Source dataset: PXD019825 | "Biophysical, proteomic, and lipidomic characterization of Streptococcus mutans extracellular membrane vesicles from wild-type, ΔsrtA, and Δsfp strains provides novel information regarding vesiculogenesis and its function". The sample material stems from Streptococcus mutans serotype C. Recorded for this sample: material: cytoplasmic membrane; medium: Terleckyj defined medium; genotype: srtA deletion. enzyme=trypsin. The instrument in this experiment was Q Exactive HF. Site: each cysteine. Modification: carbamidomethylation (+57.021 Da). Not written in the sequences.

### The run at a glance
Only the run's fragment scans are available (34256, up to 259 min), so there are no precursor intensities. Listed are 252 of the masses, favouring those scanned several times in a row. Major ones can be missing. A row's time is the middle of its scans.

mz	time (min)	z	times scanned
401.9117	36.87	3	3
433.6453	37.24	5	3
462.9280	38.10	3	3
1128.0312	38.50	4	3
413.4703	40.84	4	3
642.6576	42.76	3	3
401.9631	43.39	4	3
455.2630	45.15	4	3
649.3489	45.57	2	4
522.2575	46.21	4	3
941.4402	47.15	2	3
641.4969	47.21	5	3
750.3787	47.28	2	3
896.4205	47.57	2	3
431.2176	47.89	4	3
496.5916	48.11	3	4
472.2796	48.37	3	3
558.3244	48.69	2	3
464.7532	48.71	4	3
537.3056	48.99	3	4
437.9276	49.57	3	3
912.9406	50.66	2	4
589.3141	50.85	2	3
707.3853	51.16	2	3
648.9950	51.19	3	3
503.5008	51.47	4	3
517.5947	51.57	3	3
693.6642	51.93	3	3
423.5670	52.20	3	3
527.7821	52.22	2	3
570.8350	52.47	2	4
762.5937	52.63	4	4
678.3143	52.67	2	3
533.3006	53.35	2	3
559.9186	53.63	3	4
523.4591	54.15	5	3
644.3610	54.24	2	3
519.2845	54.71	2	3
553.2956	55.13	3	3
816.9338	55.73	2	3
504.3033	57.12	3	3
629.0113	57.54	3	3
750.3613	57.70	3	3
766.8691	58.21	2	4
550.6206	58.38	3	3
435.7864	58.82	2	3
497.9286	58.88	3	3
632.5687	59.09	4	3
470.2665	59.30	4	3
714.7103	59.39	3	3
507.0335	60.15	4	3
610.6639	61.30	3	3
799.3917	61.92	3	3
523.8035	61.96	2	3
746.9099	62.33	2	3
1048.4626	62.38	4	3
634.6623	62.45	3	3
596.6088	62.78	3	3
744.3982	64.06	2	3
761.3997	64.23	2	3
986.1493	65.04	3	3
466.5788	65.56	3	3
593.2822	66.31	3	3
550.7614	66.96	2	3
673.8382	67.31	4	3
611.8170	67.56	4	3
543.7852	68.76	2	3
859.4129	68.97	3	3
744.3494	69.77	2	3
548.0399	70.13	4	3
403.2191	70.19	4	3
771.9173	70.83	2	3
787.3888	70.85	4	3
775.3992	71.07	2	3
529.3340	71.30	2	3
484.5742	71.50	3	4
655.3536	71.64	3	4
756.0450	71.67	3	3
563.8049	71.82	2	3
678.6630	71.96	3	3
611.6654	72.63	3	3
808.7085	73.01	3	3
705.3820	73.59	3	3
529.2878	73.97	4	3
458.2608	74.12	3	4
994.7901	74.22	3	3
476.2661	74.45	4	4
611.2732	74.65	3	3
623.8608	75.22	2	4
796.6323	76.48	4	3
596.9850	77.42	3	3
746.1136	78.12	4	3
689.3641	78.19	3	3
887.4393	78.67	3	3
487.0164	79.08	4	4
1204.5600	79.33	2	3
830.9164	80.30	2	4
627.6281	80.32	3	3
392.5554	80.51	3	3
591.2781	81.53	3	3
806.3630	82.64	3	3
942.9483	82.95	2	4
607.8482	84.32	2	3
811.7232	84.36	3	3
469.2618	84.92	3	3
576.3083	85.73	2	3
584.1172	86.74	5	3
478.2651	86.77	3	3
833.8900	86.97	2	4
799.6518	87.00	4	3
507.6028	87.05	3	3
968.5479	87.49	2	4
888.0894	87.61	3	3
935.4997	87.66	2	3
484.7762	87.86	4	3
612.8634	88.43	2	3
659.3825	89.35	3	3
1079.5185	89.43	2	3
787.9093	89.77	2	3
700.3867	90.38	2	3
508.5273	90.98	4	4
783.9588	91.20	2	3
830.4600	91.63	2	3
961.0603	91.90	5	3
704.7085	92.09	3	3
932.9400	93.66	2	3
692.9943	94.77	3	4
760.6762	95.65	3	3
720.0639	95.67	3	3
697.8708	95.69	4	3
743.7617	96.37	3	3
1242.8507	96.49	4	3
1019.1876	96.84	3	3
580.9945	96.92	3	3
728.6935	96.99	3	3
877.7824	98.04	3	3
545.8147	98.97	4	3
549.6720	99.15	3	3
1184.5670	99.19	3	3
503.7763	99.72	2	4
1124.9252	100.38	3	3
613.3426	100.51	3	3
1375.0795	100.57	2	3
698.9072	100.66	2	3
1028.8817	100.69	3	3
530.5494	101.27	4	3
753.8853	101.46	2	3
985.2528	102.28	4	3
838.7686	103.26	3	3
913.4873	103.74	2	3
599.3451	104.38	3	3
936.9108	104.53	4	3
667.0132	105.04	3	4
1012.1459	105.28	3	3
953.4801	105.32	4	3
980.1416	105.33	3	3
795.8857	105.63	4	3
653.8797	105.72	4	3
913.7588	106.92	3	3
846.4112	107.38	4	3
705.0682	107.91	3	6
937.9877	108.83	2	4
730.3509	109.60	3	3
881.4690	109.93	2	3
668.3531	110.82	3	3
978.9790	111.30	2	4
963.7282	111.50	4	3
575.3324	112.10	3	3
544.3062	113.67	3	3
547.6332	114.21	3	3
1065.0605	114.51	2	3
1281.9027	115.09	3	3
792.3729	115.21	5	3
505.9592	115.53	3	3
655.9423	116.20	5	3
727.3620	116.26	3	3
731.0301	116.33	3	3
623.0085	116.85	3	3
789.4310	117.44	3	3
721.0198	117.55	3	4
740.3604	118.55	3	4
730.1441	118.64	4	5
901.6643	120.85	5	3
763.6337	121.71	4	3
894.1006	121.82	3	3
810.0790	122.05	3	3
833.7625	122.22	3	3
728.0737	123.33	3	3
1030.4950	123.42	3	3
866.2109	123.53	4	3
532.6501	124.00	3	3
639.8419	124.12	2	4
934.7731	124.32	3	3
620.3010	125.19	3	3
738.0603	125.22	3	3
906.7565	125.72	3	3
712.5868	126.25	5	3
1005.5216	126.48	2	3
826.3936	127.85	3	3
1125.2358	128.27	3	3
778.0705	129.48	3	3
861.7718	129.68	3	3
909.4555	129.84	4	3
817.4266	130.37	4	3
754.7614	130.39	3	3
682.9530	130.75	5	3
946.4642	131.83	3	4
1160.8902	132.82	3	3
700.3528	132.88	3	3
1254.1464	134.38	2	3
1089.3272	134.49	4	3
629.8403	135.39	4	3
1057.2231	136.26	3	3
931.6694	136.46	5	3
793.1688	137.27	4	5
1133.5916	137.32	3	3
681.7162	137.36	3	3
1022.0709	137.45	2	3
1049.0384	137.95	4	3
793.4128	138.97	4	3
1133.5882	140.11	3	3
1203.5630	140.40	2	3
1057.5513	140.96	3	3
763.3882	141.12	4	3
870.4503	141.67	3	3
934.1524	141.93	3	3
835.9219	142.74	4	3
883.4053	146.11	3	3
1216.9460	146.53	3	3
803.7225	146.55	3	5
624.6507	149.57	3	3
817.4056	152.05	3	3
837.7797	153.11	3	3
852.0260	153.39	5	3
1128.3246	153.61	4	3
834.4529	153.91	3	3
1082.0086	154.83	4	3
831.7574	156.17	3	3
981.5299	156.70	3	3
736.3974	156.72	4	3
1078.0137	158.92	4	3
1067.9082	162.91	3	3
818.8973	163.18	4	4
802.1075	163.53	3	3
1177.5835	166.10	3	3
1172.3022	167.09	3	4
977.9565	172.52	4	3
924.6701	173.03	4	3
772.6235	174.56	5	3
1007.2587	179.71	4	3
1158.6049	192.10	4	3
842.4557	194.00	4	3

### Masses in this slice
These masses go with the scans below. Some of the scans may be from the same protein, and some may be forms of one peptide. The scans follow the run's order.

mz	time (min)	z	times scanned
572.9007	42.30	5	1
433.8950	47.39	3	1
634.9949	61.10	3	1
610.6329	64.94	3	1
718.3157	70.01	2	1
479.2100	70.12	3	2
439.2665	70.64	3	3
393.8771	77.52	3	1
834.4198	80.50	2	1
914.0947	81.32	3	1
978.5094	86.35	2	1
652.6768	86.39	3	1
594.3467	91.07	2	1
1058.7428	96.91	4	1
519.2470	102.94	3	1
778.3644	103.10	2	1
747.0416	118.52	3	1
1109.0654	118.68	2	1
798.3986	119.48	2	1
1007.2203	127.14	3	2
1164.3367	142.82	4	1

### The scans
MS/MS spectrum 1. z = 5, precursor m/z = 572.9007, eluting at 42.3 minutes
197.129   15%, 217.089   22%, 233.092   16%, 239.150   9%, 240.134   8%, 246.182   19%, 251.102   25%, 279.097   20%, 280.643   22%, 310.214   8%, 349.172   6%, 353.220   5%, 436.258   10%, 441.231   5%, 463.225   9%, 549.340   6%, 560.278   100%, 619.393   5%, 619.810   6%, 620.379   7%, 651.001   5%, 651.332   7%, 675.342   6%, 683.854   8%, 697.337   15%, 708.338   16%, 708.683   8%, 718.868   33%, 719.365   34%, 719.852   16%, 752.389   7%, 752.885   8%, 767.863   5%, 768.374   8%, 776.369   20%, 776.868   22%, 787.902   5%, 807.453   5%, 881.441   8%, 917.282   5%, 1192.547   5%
Possible peptides:
1) QKPVLATGDYNVAHKEIDLAHPSSNR, fairly confident
Interpreted peaks:
197.129   15% int(PV), 217.089   22% n/a, 233.092   16% n/a, 239.150   9% b2-H2O, 240.134   8% b2-NH3, 246.182   19% n/a, 251.102   25% int(DY-CO), 279.097   20% int(DY), 280.643   22% y5^2, 310.214   8% int(PVL), 349.172   6% y6^2, 353.220   5% n/a, 436.258   10% b4-NH3, 441.231   5% y8^2, 463.225   9% y4, 549.340   6% b5-NH3, 560.278   100% y5, 619.393   5% b6-H2O, 619.810   6% y11^2, 620.379   7% b6-NH3, 651.001   5% y17^3, 651.332   7% y17^3+i, 675.342   6% y12-NH3^2, 683.854   8% y12^2, 697.337   15% y6, 708.338   16% y19^3, 708.683   8% n/a, 718.868   33% n/a, 719.365   34% n/a, 719.852   16% n/a, 752.389   7% y13^2, 752.885   8% y13^2+i, 767.863   5% n/a, 768.374   8% y7, 776.369   20% n/a, 776.868   22% n/a, 787.902   5% y14^2, 807.453   5% n/a, 881.441   8% n/a, 917.282   5% n/a, 1192.547   5% n/a

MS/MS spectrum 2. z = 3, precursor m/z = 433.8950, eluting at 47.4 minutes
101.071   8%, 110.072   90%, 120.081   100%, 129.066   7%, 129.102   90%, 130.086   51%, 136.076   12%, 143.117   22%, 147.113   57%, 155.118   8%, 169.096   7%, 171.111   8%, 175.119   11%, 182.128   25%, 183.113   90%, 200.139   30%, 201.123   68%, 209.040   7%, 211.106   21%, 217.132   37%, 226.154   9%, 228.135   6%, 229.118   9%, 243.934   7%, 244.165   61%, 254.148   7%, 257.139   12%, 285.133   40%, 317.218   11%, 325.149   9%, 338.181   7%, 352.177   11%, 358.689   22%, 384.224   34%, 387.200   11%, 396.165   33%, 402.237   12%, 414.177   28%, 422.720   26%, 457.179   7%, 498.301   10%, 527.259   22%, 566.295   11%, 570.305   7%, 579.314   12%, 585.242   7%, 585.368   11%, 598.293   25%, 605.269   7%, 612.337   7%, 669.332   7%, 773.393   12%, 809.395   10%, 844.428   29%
Possible peptides:
1) QVDIAGHFDGIK, confident
Interpreted peaks:
101.071   8% a1, 110.072   90% immonium H, 120.081   100% immonium F, 129.066   7% int(AG), 129.102   90% y1-H2O, 130.086   51% y1-NH3, 136.076   12% n/a, 143.117   22% int(GI-CO), 147.113   57% y1, 155.118   8% n/a, 169.096   7% n/a, 171.111   8% int(GI), 175.119   11% n/a, 182.128   25% n/a, 183.113   90% n/a, 200.139   30% a2, 201.123   68% int(DI-CO), 209.040   7% n/a, 211.106   21% b2-NH3, 217.132   37% n/a, 226.154   9% n/a, 228.135   6% b2, 229.118   9% int(DI), 243.934   7% n/a, 244.165   61% n/a, 254.148   7% n/a, 257.139   12% int(HF-CO), 285.133   40% int(HF), 317.218   11% y3, 325.149   9% b3-H2O, 338.181   7% n/a, 352.177   11% b7-H2O^2, 358.689   22% y6^2, 384.224   34% n/a, 387.200   11% y7^2, 396.165   33% n/a, 402.237   12% n/a, 414.177   28% n/a, 422.720   26% y8^2, 457.179   7% n/a, 498.301   10% n/a, 527.259   22% n/a, 566.295   11% b6-H2O, 570.305   7% n/a, 579.314   12% y5, 585.242   7% n/a, 585.368   11% n/a, 598.293   25% n/a, 605.269   7% n/a, 612.337   7% n/a, 669.332   7% n/a, 773.393   12% y7, 809.395   10% n/a, 844.428   29% y8

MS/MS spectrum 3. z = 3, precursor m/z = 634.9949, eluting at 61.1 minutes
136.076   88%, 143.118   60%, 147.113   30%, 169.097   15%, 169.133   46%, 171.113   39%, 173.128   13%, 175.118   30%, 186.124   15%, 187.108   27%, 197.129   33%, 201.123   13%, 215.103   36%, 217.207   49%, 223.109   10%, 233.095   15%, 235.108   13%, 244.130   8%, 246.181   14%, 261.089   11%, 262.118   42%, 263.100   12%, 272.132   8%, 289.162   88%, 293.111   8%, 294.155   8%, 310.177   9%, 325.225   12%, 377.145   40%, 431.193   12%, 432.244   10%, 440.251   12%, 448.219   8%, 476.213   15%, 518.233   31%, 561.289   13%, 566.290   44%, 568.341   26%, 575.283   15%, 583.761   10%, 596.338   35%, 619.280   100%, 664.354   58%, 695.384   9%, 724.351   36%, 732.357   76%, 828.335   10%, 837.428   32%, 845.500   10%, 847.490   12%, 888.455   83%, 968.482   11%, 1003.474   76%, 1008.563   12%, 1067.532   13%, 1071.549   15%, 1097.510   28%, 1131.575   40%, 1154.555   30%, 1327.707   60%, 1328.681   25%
Possible peptides: unassigned
Part of the spectrum fits: VDFNVPVKDGVITNDNR [z=3] - y1 175.12, b2 215.10, y2 289.16, b4 476.21, y4 518.23, b5 575.28, y5 619.28, y8 888.46, y9 1003.47, b10 1071.55, y10 1131.58

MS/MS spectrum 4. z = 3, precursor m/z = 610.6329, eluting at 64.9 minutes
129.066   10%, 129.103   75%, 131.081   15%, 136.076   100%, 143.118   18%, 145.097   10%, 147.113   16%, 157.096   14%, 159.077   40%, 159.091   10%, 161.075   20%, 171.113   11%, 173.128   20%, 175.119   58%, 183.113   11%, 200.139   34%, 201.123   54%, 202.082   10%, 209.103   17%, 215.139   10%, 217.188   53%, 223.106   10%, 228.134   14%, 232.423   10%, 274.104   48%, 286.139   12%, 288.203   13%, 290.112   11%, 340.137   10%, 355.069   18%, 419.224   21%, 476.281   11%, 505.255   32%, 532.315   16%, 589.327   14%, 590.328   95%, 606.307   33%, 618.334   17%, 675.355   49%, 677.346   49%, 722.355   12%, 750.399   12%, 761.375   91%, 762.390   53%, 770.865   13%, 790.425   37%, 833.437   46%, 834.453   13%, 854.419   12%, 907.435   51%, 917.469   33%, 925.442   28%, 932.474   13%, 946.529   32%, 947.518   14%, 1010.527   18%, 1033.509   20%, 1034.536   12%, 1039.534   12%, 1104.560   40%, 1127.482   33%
Possible peptides:
1) TGDLMAHATNDINSLTR, confident
Interpreted peaks:
129.066   10% n/a, 129.103   75% n/a, 131.081   15% a2, 136.076   100% n/a, 143.118   18% n/a, 145.097   10% n/a, 147.113   16% n/a, 157.096   14% n/a, 159.077   40% b2, 159.091   10% n/a, 161.075   20% n/a, 171.113   11% n/a, 173.128   20% n/a, 175.119   58% y1, 183.113   11% n/a, 200.139   34% n/a, 201.123   54% n/a, 202.082   10% n/a, 209.103   17% n/a, 215.139   10% n/a, 217.188   53% n/a, 223.106   10% n/a, 228.134   14% n/a, 232.423   10% n/a, 274.104   48% b3, 286.139   12% int(GDL), 288.203   13% n/a, 290.112   11% n/a, 340.137   10% n/a, 355.069   18% n/a, 419.224   21% n/a, 476.281   11% y4, 505.255   32% n/a, 532.315   16% n/a, 589.327   14% n/a, 590.328   95% y5, 606.307   33% n/a, 618.334   17% n/a, 675.355   49% n/a, 677.346   49% n/a, 722.355   12% y13^2, 750.399   12% n/a, 761.375   91% n/a, 762.390   53% n/a, 770.865   13% n/a, 790.425   37% n/a, 833.437   46% n/a, 834.453   13% n/a, 854.419   12% n/a, 907.435   51% n/a, 917.469   33% n/a, 925.442   28% n/a, 932.474   13% y8, 946.529   32% n/a, 947.518   14% n/a, 1010.527   18% n/a, 1033.509   20% n/a, 1034.536   12% n/a, 1039.534   12% n/a, 1104.560   40% y10, 1127.482   33% b11
Probably mixed in: RFSNIGYSILATEGTAK [z=3] - y1 147.11, b4 505.26, y6 606.31, b5 618.33, b6 675.36, y7 677.35

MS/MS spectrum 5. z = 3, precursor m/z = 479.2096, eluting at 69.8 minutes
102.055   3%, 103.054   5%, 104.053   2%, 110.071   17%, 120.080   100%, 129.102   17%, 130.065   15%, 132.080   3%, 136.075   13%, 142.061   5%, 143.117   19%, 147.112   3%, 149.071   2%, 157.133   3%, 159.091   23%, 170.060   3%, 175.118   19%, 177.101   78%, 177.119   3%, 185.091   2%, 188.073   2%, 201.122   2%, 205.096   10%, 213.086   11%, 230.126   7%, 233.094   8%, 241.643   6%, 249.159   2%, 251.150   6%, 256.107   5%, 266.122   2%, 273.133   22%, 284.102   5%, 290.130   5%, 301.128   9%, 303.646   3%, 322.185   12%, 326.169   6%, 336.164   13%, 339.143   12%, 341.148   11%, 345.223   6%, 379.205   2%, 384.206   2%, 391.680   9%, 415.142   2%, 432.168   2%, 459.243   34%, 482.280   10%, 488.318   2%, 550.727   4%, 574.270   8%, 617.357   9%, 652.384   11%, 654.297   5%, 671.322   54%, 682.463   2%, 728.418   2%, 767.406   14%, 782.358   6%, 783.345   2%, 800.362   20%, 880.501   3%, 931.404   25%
Possible peptides:
1) GFNWMEPDHFR, confident
Interpreted peaks:
102.055   3% immonium E, 103.054   5% n/a, 104.053   2% immonium M, 110.071   17% immonium H, 120.080   100% immonium F, 129.102   17% n/a, 130.065   15% n/a, 132.080   3% n/a, 136.075   13% n/a, 142.061   5% n/a, 143.117   19% n/a, 147.112   3% n/a, 149.071   2% n/a, 157.133   3% n/a, 159.091   23% immonium W, 170.060   3% n/a, 175.118   19% y1, 177.101   78% a2, 177.119   3% n/a, 185.091   2% int(PD-CO), 188.073   2% n/a, 201.122   2% n/a, 205.096   10% b2, 213.086   11% int(PD), 230.126   7% y3^2, 233.094   8% n/a, 241.643   6% n/a, 249.159   2% n/a, 251.150   6% n/a, 256.107   5% n/a, 266.122   2% n/a, 273.133   22% n/a, 284.102   5% n/a, 290.130   5% n/a, 301.128   9% b3-H2O, 303.646   3% n/a, 322.185   12% y2, 326.169   6% n/a, 336.164   13% y5^2, 339.143   12% n/a, 341.148   11% n/a, 345.223   6% n/a, 379.205   2% n/a, 384.206   2% n/a, 391.680   9% y6-H2O^2, 415.142   2% n/a, 432.168   2% int(NWM), 459.243   34% y3, 482.280   10% n/a, 488.318   2% n/a, 550.727   4% y8-NH3^2, 574.270   8% y4, 617.357   9% n/a, 652.384   11% n/a, 654.297   5% y5-NH3, 671.322   54% y5, 682.463   2% n/a, 728.418   2% n/a, 767.406   14% n/a, 782.358   6% y6-H2O, 783.345   2% n/a, 800.362   20% y6, 880.501   3% n/a, 931.404   25% y7

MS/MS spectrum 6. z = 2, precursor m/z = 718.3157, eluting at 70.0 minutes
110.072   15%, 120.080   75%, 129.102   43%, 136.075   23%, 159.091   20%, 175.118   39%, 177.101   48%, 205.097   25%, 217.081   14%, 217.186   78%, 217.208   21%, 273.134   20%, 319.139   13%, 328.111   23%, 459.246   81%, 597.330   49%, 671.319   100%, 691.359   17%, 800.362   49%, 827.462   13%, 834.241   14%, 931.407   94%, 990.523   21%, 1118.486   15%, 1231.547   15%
The same neutral mass as scan 5, at another charge and at about the same time. Recurring here: scan 5's b2, y1, y3, y5, y6 and y7.
Possible peptides:
1) GFNWMEPDHFR, confident
Interpreted peaks:
110.072   15% immonium H, 120.080   75% immonium F, 129.102   43% n/a, 136.075   23% n/a, 159.091   20% immonium W, 175.118   39% y1, 177.101   48% a2, 205.097   25% b2, 217.081   14% n/a, 217.186   78% n/a, 217.208   21% n/a, 273.134   20% n/a, 319.139   13% b3, 328.111   23% n/a, 459.246   81% y3, 597.330   49% n/a, 671.319   100% y5, 691.359   17% n/a, 800.362   49% y6, 827.462   13% n/a, 834.241   14% n/a, 931.407   94% y7, 990.523   21% n/a, 1118.486   15% n/a, 1231.547   15% n/a

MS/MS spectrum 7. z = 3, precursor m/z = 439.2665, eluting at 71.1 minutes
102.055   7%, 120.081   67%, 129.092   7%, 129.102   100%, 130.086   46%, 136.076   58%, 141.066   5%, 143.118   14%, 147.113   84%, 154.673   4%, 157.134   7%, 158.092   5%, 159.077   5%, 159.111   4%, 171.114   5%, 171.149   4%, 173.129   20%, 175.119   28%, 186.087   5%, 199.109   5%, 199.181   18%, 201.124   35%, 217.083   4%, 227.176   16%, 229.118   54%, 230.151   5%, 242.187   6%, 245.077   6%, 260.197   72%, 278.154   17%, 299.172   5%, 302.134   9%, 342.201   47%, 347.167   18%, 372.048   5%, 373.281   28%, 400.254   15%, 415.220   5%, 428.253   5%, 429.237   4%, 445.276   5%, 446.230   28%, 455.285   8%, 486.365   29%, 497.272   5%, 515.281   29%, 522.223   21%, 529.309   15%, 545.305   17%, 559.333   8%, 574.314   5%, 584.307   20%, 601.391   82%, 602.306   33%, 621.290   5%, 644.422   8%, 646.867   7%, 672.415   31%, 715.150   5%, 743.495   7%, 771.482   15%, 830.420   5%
Possible peptides:
1) KTGIDSLDLIIK, confident
Interpreted peaks:
102.055   7% n/a, 120.081   67% n/a, 129.092   7% n/a, 129.102   100% y1-H2O, 130.086   46% y1-NH3, 136.076   58% n/a, 141.066   5% n/a, 143.118   14% n/a, 147.113   84% y1, 154.673   4% n/a, 157.134   7% n/a, 158.092   5% n/a, 159.077   5% n/a, 159.111   4% n/a, 171.114   5% n/a, 171.149   4% n/a, 173.129   20% n/a, 175.119   28% n/a, 186.087   5% n/a, 199.109   5% n/a, 199.181   18% n/a, 201.124   35% n/a, 217.083   4% n/a, 227.176   16% n/a, 229.118   54% n/a, 230.151   5% b2, 242.187   6% y2-H2O, 245.077   6% n/a, 260.197   72% y2, 278.154   17% n/a, 299.172   5% n/a, 302.134   9% n/a, 342.201   47% int(LDL), 347.167   18% n/a, 372.048   5% n/a, 373.281   28% y3, 400.254   15% b4, 415.220   5% n/a, 428.253   5% n/a, 429.237   4% int(IDSL), 445.276   5% n/a, 446.230   28% n/a, 455.285   8% int(LDLI), 486.365   29% y4, 497.272   5% b5-H2O, 515.281   29% b5, 522.223   21% n/a, 529.309   15% n/a, 545.305   17% n/a, 559.333   8% n/a, 574.314   5% n/a, 584.307   20% b6-H2O, 601.391   82% y5, 602.306   33% b6, 621.290   5% n/a, 644.422   8% n/a, 646.867   7% n/a, 672.415   31% n/a, 715.150   5% n/a, 743.495   7% n/a, 771.482   15% n/a, 830.420   5% b8
Probably mixed in: LRFAALVVVGDR [z=3] - y1 175.12, y3 347.17, y5 545.31, b5 559.33, b6 672.42, b7 771.48

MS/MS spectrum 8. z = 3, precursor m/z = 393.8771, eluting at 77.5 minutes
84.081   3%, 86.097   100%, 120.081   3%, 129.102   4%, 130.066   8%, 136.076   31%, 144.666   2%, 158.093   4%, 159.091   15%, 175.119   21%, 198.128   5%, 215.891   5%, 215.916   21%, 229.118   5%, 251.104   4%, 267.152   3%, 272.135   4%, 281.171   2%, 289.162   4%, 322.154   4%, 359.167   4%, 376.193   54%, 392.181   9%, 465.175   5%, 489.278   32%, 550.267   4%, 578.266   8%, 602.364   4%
Possible peptides:
1) IDYWLISNR, confident
Interpreted peaks:
84.081   3% n/a, 86.097   100% immonium L/I, 120.081   3% n/a, 129.102   4% n/a, 130.066   8% n/a, 136.076   31% immonium Y, 144.666   2% n/a, 158.093   4% y1-NH3, 159.091   15% immonium W, 175.119   21% y1, 198.128   5% n/a, 215.891   5% n/a, 215.916   21% n/a, 229.118   5% b2, 251.104   4% n/a, 267.152   3% n/a, 272.135   4% y2-NH3, 281.171   2% n/a, 289.162   4% y2, 322.154   4% n/a, 359.167   4% y3-NH3, 376.193   54% y3, 392.181   9% b3, 465.175   5% int(DYW), 489.278   32% y4, 550.267   4% a4, 578.266   8% b4, 602.364   4% y5

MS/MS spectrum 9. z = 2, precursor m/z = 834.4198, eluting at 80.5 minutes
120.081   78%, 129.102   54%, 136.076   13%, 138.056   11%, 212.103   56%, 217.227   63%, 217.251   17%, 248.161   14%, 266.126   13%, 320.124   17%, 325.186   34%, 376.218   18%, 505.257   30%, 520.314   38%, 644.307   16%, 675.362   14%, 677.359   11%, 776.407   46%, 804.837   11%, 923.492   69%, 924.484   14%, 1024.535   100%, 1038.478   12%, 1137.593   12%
Possible peptides:
1) FGDPNLTFTAVEGATK, confident
Interpreted peaks:
120.081   78% immonium F, 129.102   54% y1-H2O, 136.076   13% n/a, 138.056   11% n/a, 212.103   56% int(PN), 217.227   63% n/a, 217.251   17% n/a, 248.161   14% y2, 266.126   13% n/a, 320.124   17% b3, 325.186   34% int(PNL), 376.218   18% y4, 505.257   30% y5, 520.314   38% n/a, 644.307   16% b6, 675.362   14% y7, 677.359   11% n/a, 776.407   46% y8, 804.837   11% n/a, 923.492   69% y9, 924.484   14% n/a, 1024.535   100% y10, 1038.478   12% n/a, 1137.593   12% y11

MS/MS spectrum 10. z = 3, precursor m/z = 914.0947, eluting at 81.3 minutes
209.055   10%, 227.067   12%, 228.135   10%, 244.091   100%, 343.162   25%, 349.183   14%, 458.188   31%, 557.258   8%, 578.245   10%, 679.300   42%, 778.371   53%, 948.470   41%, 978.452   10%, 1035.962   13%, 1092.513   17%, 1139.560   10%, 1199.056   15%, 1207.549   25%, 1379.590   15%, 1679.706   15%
Possible peptides:
1) DQVDVLN(deam)LYGDKGDGSDGIVTNDSSR, tentative
2) DQVDVLNLYGDKGDGSDGIVTNDSSR at M+1, doubtful
Interpreted peaks (best match):
209.055   10% n/a, 227.067   12% b2-NH3, 228.135   10% int(QV), 244.091   100% b2, 343.162   25% b3, 349.183   14% y3, 458.188   31% b4, 557.258   8% b5, 578.245   10% y5, 679.300   42% y6, 778.371   53% y7, 948.470   41% y9, 978.452   10% y19^2, 1035.962   13% y20^2, 1092.513   17% y21^2, 1139.560   10% n/a, 1199.056   15% n/a, 1207.549   25% y12, 1379.590   15% y14, 1679.706   15% n/a

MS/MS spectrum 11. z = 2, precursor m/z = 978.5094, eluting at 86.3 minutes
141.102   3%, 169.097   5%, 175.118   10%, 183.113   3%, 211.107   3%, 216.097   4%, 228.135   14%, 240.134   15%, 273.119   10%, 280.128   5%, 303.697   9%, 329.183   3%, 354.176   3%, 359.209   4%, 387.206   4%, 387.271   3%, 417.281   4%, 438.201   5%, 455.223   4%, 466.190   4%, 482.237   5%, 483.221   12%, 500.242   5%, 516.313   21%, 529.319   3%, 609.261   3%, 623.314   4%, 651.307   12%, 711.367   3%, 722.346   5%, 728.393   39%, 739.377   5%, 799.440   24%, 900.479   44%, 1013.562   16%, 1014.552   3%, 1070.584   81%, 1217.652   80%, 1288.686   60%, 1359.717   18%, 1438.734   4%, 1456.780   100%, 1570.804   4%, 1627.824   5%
Possible peptides:
1) LNTGNPAAFGLTAPDEVIR, confident
Interpreted peaks:
141.102   3% int(PA-CO), 169.097   5% int(PA), 175.118   10% y1, 183.113   3% n/a, 211.107   3% b2-NH3, 216.097   4% int(NT), 228.135   14% b2, 240.134   15% int(PAA), 273.119   10% int(NTG), 280.128   5% n/a, 303.697   9% n/a, 329.183   3% b3, 354.176   3% int(NPAA), 359.209   4% n/a, 387.206   4% int(PAAF), 387.271   3% y3, 417.281   4% n/a, 438.201   5% n/a, 455.223   4% n/a, 466.190   4% n/a, 482.237   5% b5-H2O, 483.221   12% b5-NH3, 500.242   5% b5, 516.313   21% y4, 529.319   3% n/a, 609.261   3% n/a, 623.314   4% n/a, 651.307   12% b7-NH3, 711.367   3% y6-NH3, 722.346   5% b8-NH3, 728.393   39% y6, 739.377   5% b8, 799.440   24% y7, 900.479   44% y8, 1013.562   16% y9, 1014.552   3% n/a, 1070.584   81% y10, 1217.652   80% y11, 1288.686   60% y12, 1359.717   18% y13, 1438.734   4% n/a, 1456.780   100% y14, 1570.804   4% y15, 1627.824   5% y16

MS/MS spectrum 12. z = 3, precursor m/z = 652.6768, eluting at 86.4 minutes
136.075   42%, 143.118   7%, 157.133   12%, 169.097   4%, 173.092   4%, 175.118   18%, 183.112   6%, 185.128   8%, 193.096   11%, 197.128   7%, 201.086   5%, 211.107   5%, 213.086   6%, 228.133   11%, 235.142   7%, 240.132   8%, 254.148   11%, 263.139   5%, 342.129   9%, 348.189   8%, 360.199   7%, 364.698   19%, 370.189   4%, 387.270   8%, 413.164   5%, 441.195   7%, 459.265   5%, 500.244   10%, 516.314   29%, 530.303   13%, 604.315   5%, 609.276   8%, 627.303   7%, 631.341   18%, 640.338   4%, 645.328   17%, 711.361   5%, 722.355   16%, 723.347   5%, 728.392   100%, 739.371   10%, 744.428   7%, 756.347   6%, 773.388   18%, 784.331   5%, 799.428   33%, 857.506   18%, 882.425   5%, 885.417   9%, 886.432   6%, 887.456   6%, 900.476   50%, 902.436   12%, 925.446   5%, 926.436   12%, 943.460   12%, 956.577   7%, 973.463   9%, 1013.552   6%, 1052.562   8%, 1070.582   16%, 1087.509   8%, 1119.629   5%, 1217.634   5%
The same neutral mass as scan 11, in a different charge state and at about the same time. Recurring here: that scan's y1, y3, y4, y6, y7, y8, y9 and y10.
Possible peptides:
1) LNTGNPAAFGLTAPDEVIR, confident
Interpreted peaks:
136.075   42% n/a, 143.118   7% n/a, 157.133   12% n/a, 169.097   4% int(PA), 173.092   4% int(TA), 175.118   18% y1, 183.112   6% n/a, 185.128   8% n/a, 193.096   11% n/a, 197.128   7% n/a, 201.086   5% n/a, 211.107   5% b2-NH3, 213.086   6% int(PD), 228.133   11% b2, 235.142   7% n/a, 240.132   8% int(PAA), 254.148   11% n/a, 263.139   5% n/a, 342.129   9% int(PDE), 348.189   8% n/a, 360.199   7% n/a, 364.698   19% y6^2, 370.189   4% n/a, 387.270   8% y3, 413.164   5% int(APDE), 441.195   7% int(PDEV), 459.265   5% n/a, 500.244   10% b5, 516.314   29% y4, 530.303   13% n/a, 604.315   5% n/a, 609.276   8% n/a, 627.303   7% n/a, 631.341   18% y5, 640.338   4% n/a, 645.328   17% n/a, 711.361   5% y6-NH3, 722.355   16% n/a, 723.347   5% n/a, 728.392   100% y6, 739.371   10% b8, 744.428   7% n/a, 756.347   6% n/a, 773.388   18% n/a, 784.331   5% n/a, 799.428   33% y7, 857.506   18% n/a, 882.425   5% n/a, 885.417   9% n/a, 886.432   6% b9, 887.456   6% n/a, 900.476   50% y8, 902.436   12% n/a, 925.446   5% b10-H2O, 926.436   12% b10-NH3, 943.460   12% b10, 956.577   7% n/a, 973.463   9% n/a, 1013.552   6% y9, 1052.562   8% y10-H2O, 1070.582   16% y10, 1087.509   8% n/a, 1119.629   5% n/a, 1217.634   5% n/a

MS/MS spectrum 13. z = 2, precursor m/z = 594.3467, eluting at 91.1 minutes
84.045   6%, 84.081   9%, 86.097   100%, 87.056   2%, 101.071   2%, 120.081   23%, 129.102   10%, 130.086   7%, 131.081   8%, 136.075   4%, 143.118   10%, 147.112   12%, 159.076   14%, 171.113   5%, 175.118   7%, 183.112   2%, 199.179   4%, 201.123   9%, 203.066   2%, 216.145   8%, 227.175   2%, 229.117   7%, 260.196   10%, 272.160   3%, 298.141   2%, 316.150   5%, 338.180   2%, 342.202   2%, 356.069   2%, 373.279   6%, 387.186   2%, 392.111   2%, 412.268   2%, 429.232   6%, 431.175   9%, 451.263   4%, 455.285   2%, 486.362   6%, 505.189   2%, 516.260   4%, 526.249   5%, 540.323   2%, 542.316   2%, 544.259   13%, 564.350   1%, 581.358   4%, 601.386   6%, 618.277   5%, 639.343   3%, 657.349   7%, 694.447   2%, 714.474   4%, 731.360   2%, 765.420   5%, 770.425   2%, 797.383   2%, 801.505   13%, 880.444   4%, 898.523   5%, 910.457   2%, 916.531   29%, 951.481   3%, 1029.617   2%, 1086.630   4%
Against scan 7, the neutral mass is about 128.10 Da lighter. Recurring here: scan 7's y1, y2, y3, y4 and y5. Shifted by that mass: scan 7's b4 to 272.16 (b3 here), b5 to 387.19 (b4 here).
Possible peptides:
1) TGIDSLDLIIK, confident
Interpreted peaks:
84.045   6% n/a, 84.081   9% immonium K-NH3, 86.097   100% immonium L/I, 87.056   2% n/a, 101.071   2% n/a, 120.081   23% n/a, 129.102   10% y1-H2O, 130.086   7% y1-NH3, 131.081   8% a2, 136.075   4% n/a, 143.118   10% int(GI-CO), 147.112   12% y1, 159.076   14% b2, 171.113   5% int(GI), 175.118   7% n/a, 183.112   2% int(SL-H2O), 199.179   4% int(LI-CO), 201.123   9% int(SL), 203.066   2% int(DS), 216.145   8% n/a, 227.175   2% int(LI), 229.117   7% int(ID), 260.196   10% y2, 272.160   3% b3, 298.141   2% int(IDS-H2O), 316.150   5% int(IDS), 338.180   2% n/a, 342.202   2% int(LDL), 356.069   2% n/a, 373.279   6% y3, 387.186   2% b4, 392.111   2% n/a, 412.268   2% n/a, 429.232   6% int(IDSL), 431.175   9% int(DSLD), 451.263   4% n/a, 455.285   2% int(LDLI), 486.362   6% y4, 505.189   2% n/a, 516.260   4% n/a, 526.249   5% n/a, 540.323   2% n/a, 542.316   2% n/a, 544.259   13% n/a, 564.350   1% n/a, 581.358   4% n/a, 601.386   6% y5, 618.277   5% n/a, 639.343   3% n/a, 657.349   7% n/a, 694.447   2% n/a, 714.474   4% y6, 731.360   2% n/a, 765.420   5% n/a, 770.425   2% n/a, 797.383   2% n/a, 801.505   13% y7, 880.444   4% n/a, 898.523   5% y8-H2O, 910.457   2% n/a, 916.531   29% y8, 951.481   3% n/a, 1029.617   2% y9, 1086.630   4% y10

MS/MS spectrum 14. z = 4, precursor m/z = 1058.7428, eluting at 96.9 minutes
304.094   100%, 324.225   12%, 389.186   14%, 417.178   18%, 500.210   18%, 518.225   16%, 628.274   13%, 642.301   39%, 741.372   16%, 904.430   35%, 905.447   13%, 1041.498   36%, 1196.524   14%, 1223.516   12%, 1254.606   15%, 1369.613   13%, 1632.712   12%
Possible peptides: not identified

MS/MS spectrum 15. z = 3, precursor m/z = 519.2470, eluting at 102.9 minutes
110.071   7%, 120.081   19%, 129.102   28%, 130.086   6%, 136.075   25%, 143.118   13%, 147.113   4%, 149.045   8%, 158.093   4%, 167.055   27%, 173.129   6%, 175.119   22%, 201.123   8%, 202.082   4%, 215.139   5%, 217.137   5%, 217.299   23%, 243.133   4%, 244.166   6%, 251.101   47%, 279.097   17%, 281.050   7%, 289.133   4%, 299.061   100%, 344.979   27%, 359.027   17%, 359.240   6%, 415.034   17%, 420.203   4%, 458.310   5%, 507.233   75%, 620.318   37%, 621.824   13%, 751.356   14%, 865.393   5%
Possible peptides:
1) DYIEGLNMLSNMR, confident
Interpreted peaks:
110.071   7% n/a, 120.081   19% n/a, 129.102   28% n/a, 130.086   6% n/a, 136.075   25% immonium Y, 143.118   13% n/a, 147.113   4% n/a, 149.045   8% n/a, 158.093   4% y1-NH3, 167.055   27% n/a, 173.129   6% int(LS-CO), 175.119   22% y1, 201.123   8% int(LS), 202.082   4% int(SN), 215.139   5% int(IE-CO), 217.137   5% n/a, 217.299   23% n/a, 243.133   4% int(IE), 244.166   6% n/a, 251.101   47% a2, 279.097   17% b2, 281.050   7% n/a, 289.133   4% y2-NH3, 299.061   100% n/a, 344.979   27% n/a, 359.027   17% n/a, 359.240   6% n/a, 415.034   17% n/a, 420.203   4% y3, 458.310   5% n/a, 507.233   75% y4, 620.318   37% y5, 621.824   13% n/a, 751.356   14% y6, 865.393   5% y7

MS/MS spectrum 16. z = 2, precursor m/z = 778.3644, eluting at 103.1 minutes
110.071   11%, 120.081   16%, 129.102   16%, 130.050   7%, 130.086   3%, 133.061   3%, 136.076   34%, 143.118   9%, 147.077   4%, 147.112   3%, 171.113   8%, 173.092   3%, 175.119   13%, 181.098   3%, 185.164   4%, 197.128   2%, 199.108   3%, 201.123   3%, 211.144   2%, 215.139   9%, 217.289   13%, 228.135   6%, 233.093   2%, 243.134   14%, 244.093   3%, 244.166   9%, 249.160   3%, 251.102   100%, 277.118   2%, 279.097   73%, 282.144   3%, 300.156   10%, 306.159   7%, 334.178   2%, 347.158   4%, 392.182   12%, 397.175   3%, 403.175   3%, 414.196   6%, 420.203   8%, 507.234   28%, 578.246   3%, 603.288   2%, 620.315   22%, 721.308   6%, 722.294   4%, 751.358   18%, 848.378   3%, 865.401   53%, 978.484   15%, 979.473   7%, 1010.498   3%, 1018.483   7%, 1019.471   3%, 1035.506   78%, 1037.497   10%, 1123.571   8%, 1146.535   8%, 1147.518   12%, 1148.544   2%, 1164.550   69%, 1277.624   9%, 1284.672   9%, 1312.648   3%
Same neutral mass as scan 15, in a different charge state and at about the same time. The peaks in common include that scan's b2, y1, y3, y4, y5, y6 and y7.
Possible peptides:
1) DYIEGLNMLSNMR, confident
Interpreted peaks:
110.071   11% n/a, 120.081   16% n/a, 129.102   16% n/a, 130.050   7% n/a, 130.086   3% n/a, 133.061   3% n/a, 136.076   34% immonium Y, 143.118   9% int(GL-CO), 147.077   4% n/a, 147.112   3% n/a, 171.113   8% int(GL), 173.092   3% n/a, 175.119   13% y1, 181.098   3% n/a, 185.164   4% n/a, 197.128   2% n/a, 199.108   3% n/a, 201.123   3% int(LS), 211.144   2% n/a, 215.139   9% int(IE-CO), 217.289   13% n/a, 228.135   6% int(LN), 233.093   2% n/a, 243.134   14% int(IE), 244.093   3% n/a, 244.166   9% n/a, 249.160   3% n/a, 251.102   100% a2, 277.118   2% n/a, 279.097   73% b2, 282.144   3% int(IEG-H2O), 300.156   10% int(IEG), 306.159   7% y2, 334.178   2% n/a, 347.158   4% n/a, 392.182   12% b3, 397.175   3% n/a, 403.175   3% y3-NH3, 414.196   6% int(EGLN), 420.203   8% y3, 507.234   28% y4, 578.246   3% b5, 603.288   2% y5-NH3, 620.315   22% y5, 721.308   6% n/a, 722.294   4% n/a, 751.358   18% y6, 848.378   3% y7-NH3, 865.401   53% y7, 978.484   15% y8, 979.473   7% n/a, 1010.498   3% n/a, 1018.483   7% y9-NH3, 1019.471   3% n/a, 1035.506   78% y9, 1037.497   10% n/a, 1123.571   8% n/a, 1146.535   8% y10-H2O, 1147.518   12% y10-NH3, 1148.544   2% n/a, 1164.550   69% y10, 1277.624   9% y11, 1284.672   9% n/a, 1312.648   3% n/a

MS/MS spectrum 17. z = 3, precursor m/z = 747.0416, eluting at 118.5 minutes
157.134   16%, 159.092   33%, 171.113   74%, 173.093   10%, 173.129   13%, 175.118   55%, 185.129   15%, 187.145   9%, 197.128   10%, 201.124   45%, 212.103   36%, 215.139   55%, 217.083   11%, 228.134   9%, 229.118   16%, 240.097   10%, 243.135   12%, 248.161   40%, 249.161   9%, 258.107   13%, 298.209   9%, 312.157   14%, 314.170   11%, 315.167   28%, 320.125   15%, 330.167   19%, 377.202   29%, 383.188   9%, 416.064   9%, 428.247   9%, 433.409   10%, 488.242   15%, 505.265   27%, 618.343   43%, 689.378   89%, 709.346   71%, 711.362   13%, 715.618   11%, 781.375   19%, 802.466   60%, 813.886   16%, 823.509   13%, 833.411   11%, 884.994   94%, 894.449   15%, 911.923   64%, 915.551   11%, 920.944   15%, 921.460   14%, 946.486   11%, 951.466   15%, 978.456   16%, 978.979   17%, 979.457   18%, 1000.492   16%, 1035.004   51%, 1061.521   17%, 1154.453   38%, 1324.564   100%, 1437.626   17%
Possible peptides:
1) AVLDTLMEQDADILAIQETK + a sodium ion in place of a proton (+21.982 Da) (site open), fairly confident
Interpreted peaks:
157.134   16% n/a, 159.092   33% n/a, 171.113   74% b2, 173.093   10% n/a, 173.129   13% n/a, 175.118   55% n/a, 185.129   15% n/a, 187.145   9% n/a, 197.128   10% n/a, 201.124   45% n/a, 212.103   36% n/a, 215.139   55% n/a, 217.083   11% n/a, 228.134   9% n/a, 229.118   16% n/a, 240.097   10% n/a, 243.135   12% n/a, 248.161   40% y2, 249.161   9% n/a, 258.107   13% n/a, 298.209   9% int(ILA), 312.157   14% int(LDT-H2O), 314.170   11% n/a, 315.167   28% n/a, 320.125   15% n/a, 330.167   19% int(LDT), 377.202   29% y3, 383.188   9% n/a, 416.064   9% n/a, 428.247   9% n/a, 433.409   10% n/a, 488.242   15% y4-NH3, 505.265   27% y4, 618.343   43% y5, 689.378   89% y6, 709.346   71% n/a, 711.362   13% n/a, 715.618   11% n/a, 781.375   19% n/a, 802.466   60% y7, 813.886   16% y14^2, 823.509   13% n/a, 833.411   11% n/a, 884.994   94% n/a, 894.449   15% n/a, 911.923   64% n/a, 915.551   11% y8, 920.944   15% y16^2, 921.460   14% n/a, 946.486   11% n/a, 951.466   15% n/a, 978.456   16% y17^2, 978.979   17% n/a, 979.457   18% n/a, 1000.492   16% n/a, 1035.004   51% y18^2, 1061.521   17% n/a, 1154.453   38% n/a, 1324.564   100% b12, 1437.626   17% b13

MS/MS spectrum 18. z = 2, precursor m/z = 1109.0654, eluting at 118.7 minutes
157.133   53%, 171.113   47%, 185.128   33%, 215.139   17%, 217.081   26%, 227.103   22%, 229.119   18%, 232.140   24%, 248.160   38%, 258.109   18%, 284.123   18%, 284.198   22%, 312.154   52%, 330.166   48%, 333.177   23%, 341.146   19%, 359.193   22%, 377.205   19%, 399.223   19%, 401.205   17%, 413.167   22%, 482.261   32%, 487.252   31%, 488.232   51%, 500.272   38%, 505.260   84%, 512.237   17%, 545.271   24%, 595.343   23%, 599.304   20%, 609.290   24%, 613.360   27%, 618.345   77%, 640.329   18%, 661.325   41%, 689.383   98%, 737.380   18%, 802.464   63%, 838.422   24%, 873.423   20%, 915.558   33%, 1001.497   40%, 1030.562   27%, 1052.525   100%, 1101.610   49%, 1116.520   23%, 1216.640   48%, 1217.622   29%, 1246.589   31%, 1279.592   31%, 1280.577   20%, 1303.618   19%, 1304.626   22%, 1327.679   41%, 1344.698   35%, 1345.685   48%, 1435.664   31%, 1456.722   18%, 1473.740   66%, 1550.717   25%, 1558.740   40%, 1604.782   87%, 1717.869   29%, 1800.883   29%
Compared with scan 17, the neutral mass is about 21.99 Da lighter. Recurring here: that scan's b2, y2, y3, y4, y5, y6, y7 and y8.
Possible peptides:
1) AVLDTLMEQDADILAIQETK, confident
Interpreted peaks:
157.133   53% int(LA-CO), 171.113   47% b2, 185.128   33% int(LA), 215.139   17% int(TL), 217.081   26% int(DT), 227.103   22% n/a, 229.119   18% int(LD), 232.140   24% n/a, 248.160   38% y2, 258.109   18% int(EQ), 284.123   18% n/a, 284.198   22% b3, 312.154   52% int(LDT-H2O), 330.166   48% int(LDT), 333.177   23% n/a, 341.146   19% n/a, 359.193   22% y3-H2O, 377.205   19% y3, 399.223   19% b4, 401.205   17% n/a, 413.167   22% n/a, 482.261   32% b5-H2O, 487.252   31% y4-H2O, 488.232   51% y4-NH3, 500.272   38% b5, 505.260   84% y4, 512.237   17% n/a, 545.271   24% n/a, 595.343   23% b6-H2O, 599.304   20% n/a, 609.290   24% n/a, 613.360   27% b6, 618.345   77% y5, 640.329   18% n/a, 661.325   41% n/a, 689.383   98% y6, 737.380   18% y13^2, 802.464   63% y7, 838.422   24% n/a, 873.423   20% n/a, 915.558   33% y8, 1001.497   40% b9, 1030.562   27% n/a, 1052.525   100% n/a, 1101.610   49% y10, 1116.520   23% b10, 1216.640   48% y11, 1217.622   29% n/a, 1246.589   31% n/a, 1279.592   31% n/a, 1280.577   20% n/a, 1303.618   19% n/a, 1304.626   22% n/a, 1327.679   41% y12-NH3, 1344.698   35% y12, 1345.685   48% n/a, 1435.664   31% n/a, 1456.722   18% y13-NH3, 1473.740   66% y13, 1550.717   25% n/a, 1558.740   40% n/a, 1604.782   87% y14, 1717.869   29% y15, 1800.883   29% y16-H2O

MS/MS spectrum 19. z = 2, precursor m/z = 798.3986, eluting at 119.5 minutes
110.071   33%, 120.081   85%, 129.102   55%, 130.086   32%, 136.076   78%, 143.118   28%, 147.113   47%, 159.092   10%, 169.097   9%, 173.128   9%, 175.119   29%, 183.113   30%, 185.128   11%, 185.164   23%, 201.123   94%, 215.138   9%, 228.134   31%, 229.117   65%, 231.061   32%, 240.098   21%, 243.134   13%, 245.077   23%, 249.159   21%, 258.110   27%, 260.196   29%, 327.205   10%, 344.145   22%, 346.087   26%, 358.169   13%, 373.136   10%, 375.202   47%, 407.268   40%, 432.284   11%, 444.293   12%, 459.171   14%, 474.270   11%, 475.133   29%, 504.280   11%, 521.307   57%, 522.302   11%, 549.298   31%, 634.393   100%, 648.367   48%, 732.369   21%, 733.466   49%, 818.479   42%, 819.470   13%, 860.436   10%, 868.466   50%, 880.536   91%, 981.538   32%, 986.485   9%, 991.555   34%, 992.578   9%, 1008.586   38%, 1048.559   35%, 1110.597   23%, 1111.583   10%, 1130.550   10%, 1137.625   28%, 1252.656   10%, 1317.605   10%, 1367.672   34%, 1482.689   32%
Possible peptides:
1) IDDDEQFVLNFLK, confident
Interpreted peaks:
110.071   33% n/a, 120.081   85% immonium F, 129.102   55% y1-H2O, 130.086   32% y1-NH3, 136.076   78% n/a, 143.118   28% n/a, 147.113   47% y1, 159.092   10% n/a, 169.097   9% n/a, 173.128   9% n/a, 175.119   29% n/a, 183.113   30% n/a, 185.128   11% n/a, 185.164   23% n/a, 201.123   94% a2, 215.138   9% n/a, 228.134   31% int(LN), 229.117   65% b2, 231.061   32% int(DD), 240.098   21% int(EQ-H2O), 243.134   13% n/a, 245.077   23% int(DE), 249.159   21% n/a, 258.110   27% int(EQ), 260.196   29% y2, 327.205   10% n/a, 344.145   22% b3, 346.087   26% int(DDD), 358.169   13% n/a, 373.136   10% int(DEQ), 375.202   47% int(QFV), 407.268   40% y3, 432.284   11% n/a, 444.293   12% n/a, 459.171   14% b4, 474.270   11% int(FVLN), 475.133   29% int(DDDE), 504.280   11% y4-NH3, 521.307   57% y4, 522.302   11% n/a, 549.298   31% n/a, 634.393   100% y5, 648.367   48% n/a, 732.369   21% n/a, 733.466   49% y6, 818.479   42% n/a, 819.470   13% n/a, 860.436   10% n/a, 868.466   50% n/a, 880.536   91% y7, 981.538   32% n/a, 986.485   9% n/a, 991.555   34% y8-NH3, 992.578   9% n/a, 1008.586   38% y8, 1048.559   35% n/a, 1110.597   23% n/a, 1111.583   10% n/a, 1130.550   10% n/a, 1137.625   28% y9, 1252.656   10% y10, 1317.605   10% n/a, 1367.672   34% y11, 1482.689   32% y12

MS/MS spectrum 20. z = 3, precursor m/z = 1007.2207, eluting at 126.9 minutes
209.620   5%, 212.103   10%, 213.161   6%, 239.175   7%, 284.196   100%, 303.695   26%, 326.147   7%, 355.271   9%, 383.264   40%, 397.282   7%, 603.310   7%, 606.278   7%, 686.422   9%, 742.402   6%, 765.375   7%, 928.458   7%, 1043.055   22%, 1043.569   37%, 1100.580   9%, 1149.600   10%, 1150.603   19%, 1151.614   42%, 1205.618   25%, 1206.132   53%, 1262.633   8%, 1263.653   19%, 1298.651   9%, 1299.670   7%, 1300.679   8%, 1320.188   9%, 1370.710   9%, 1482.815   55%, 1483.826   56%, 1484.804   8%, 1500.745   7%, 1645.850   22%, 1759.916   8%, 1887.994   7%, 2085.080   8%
Possible peptides:
1) ALVVINPNNPTGALYPKDVLEDIVEVAR, fairly confident
Interpreted peaks:
209.620   5% n/a, 212.103   10% int(NP), 213.161   6% int(LV), 239.175   7% n/a, 284.196   100% b3, 303.695   26% n/a, 326.147   7% int(NPN), 355.271   9% a4, 383.264   40% b4, 397.282   7% n/a, 603.310   7% int(PTGALY), 606.278   7% n/a, 686.422   9% y6, 742.402   6% n/a, 765.375   7% n/a, 928.458   7% n/a, 1043.055   22% y19^2, 1043.569   37% y9, 1100.580   9% n/a, 1149.600   10% n/a, 1150.603   19% n/a, 1151.614   42% n/a, 1205.618   25% y22^2, 1206.132   53% n/a, 1262.633   8% y23^2, 1263.653   19% n/a, 1298.651   9% n/a, 1299.670   7% n/a, 1300.679   8% n/a, 1320.188   9% n/a, 1370.710   9% n/a, 1482.815   55% y13, 1483.826   56% y13+i, 1484.804   8% n/a, 1500.745   7% n/a, 1645.850   22% y14, 1759.916   8% n/a, 1887.994   7% n/a, 2085.080   8% n/a

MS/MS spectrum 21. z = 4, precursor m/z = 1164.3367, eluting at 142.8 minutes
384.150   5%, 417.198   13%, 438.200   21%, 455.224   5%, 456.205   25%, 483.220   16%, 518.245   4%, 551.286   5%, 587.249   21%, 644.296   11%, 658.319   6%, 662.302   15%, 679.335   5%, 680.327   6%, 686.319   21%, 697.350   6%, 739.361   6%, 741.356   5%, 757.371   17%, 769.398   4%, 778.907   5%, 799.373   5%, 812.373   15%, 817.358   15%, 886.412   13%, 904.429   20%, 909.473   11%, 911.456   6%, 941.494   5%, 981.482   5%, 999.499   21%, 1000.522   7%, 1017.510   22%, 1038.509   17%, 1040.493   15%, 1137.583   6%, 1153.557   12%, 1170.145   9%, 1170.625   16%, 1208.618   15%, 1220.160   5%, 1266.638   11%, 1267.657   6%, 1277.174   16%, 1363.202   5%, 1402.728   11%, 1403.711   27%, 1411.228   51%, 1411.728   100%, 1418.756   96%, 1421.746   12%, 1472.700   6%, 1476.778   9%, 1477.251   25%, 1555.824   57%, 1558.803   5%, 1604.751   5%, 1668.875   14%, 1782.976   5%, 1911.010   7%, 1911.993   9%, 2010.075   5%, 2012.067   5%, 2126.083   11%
Possible peptides: no reliable match

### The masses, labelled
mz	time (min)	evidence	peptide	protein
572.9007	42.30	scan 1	QKPVLATGDYNVAHKEIDLAHPSSNR	smnA
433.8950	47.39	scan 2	QVDIAGHFDGIK	Alpha/beta hydrolase (A0AAX1K3T3)
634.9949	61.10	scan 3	no label	-
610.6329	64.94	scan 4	TGDLMAHATNDINSLTR	ATP-binding cassette domain-containing protein (A0AAX1K0N9)
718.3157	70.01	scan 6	GFNWMEPDHFR	alanine transaminase (A0AAX1K5F5)
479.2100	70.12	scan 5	GFNWMEPDHFR	alanine transaminase (A0AAX1K5F5)
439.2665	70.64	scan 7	KTGIDSLDLIIK	TetR/AcrR family transcriptional regulator (A0AAX1K1R3)
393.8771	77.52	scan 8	IDYWLISNR	smnA
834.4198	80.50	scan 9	FGDPNLTFTAVEGATK	ATP-binding cassette domain-containing protein (A0AAX1K0N9)
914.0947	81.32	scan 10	DQVDVLN(deam)LYGDKGDGSDGIVTNDSSR (uncertain)	Alpha/beta hydrolase (A0AAX1K3T3)
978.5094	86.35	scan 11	LNTGNPAAFGLTAPDEVIR	alanine transaminase (A0AAX1K5F5)
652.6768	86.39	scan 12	LNTGNPAAFGLTAPDEVIR	alanine transaminase (A0AAX1K5F5)
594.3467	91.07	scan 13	TGIDSLDLIIK	TetR/AcrR family transcriptional regulator (A0AAX1K1R3)
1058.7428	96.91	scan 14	no label	-
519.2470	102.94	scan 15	DYIEGLNMLSNMR	alanine transaminase (A0AAX1K5F5)
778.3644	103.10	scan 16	DYIEGLNMLSNMR	alanine transaminase (A0AAX1K5F5)
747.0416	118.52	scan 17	AVLDTLMEQDADILAIQETK with a sodium ion in place of a proton (+21.982 Da) (unlocalised)	smnA
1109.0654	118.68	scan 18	AVLDTLMEQDADILAIQETK	smnA
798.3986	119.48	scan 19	IDDDEQFVLNFLK	alanine transaminase (A0AAX1K5F5)
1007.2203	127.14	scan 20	ALVVINPNNPTGALYPKDVLEDIVEVAR	alanine transaminase (A0AAX1K5F5)
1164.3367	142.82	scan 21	no label	-

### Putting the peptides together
- Scans 1, 8, 17 and 18: 3 peptides of Exodeoxyribonuclease (smnA, Q9AIV4). These scans cover residues 27-46, 159-184 and 239-247 of its 275 residues.
- Scans 2 and 10: 2 peptides of Alpha/beta hydrolase (IGS65_002895, A0AAX1K3T3). These scans cover residues 163-174 and 211-236 of its 281 residues.
- Scans 4 and 9: 2 peptides of ATP-binding cassette domain-containing protein (IGS65_005305, A0AAX1K0N9). These scans cover residues 119-135 and 437-452 of its 587 residues.
- Scans 5, 6, 11, 12, 15, 16, 19 and 20: 5 peptides of alanine transaminase (IGS65_009315, A0AAX1K5F5). These scans cover residues 38-56, 171-198, 263-275, 345-357 and 368-378 of its 404 residues.
- Scans 7 and 13: 2 peptides of TetR/AcrR family transcriptional regulator (IGS65_008345, A0AAX1K1R3). These scans cover residues 192-203 of its 206 residues.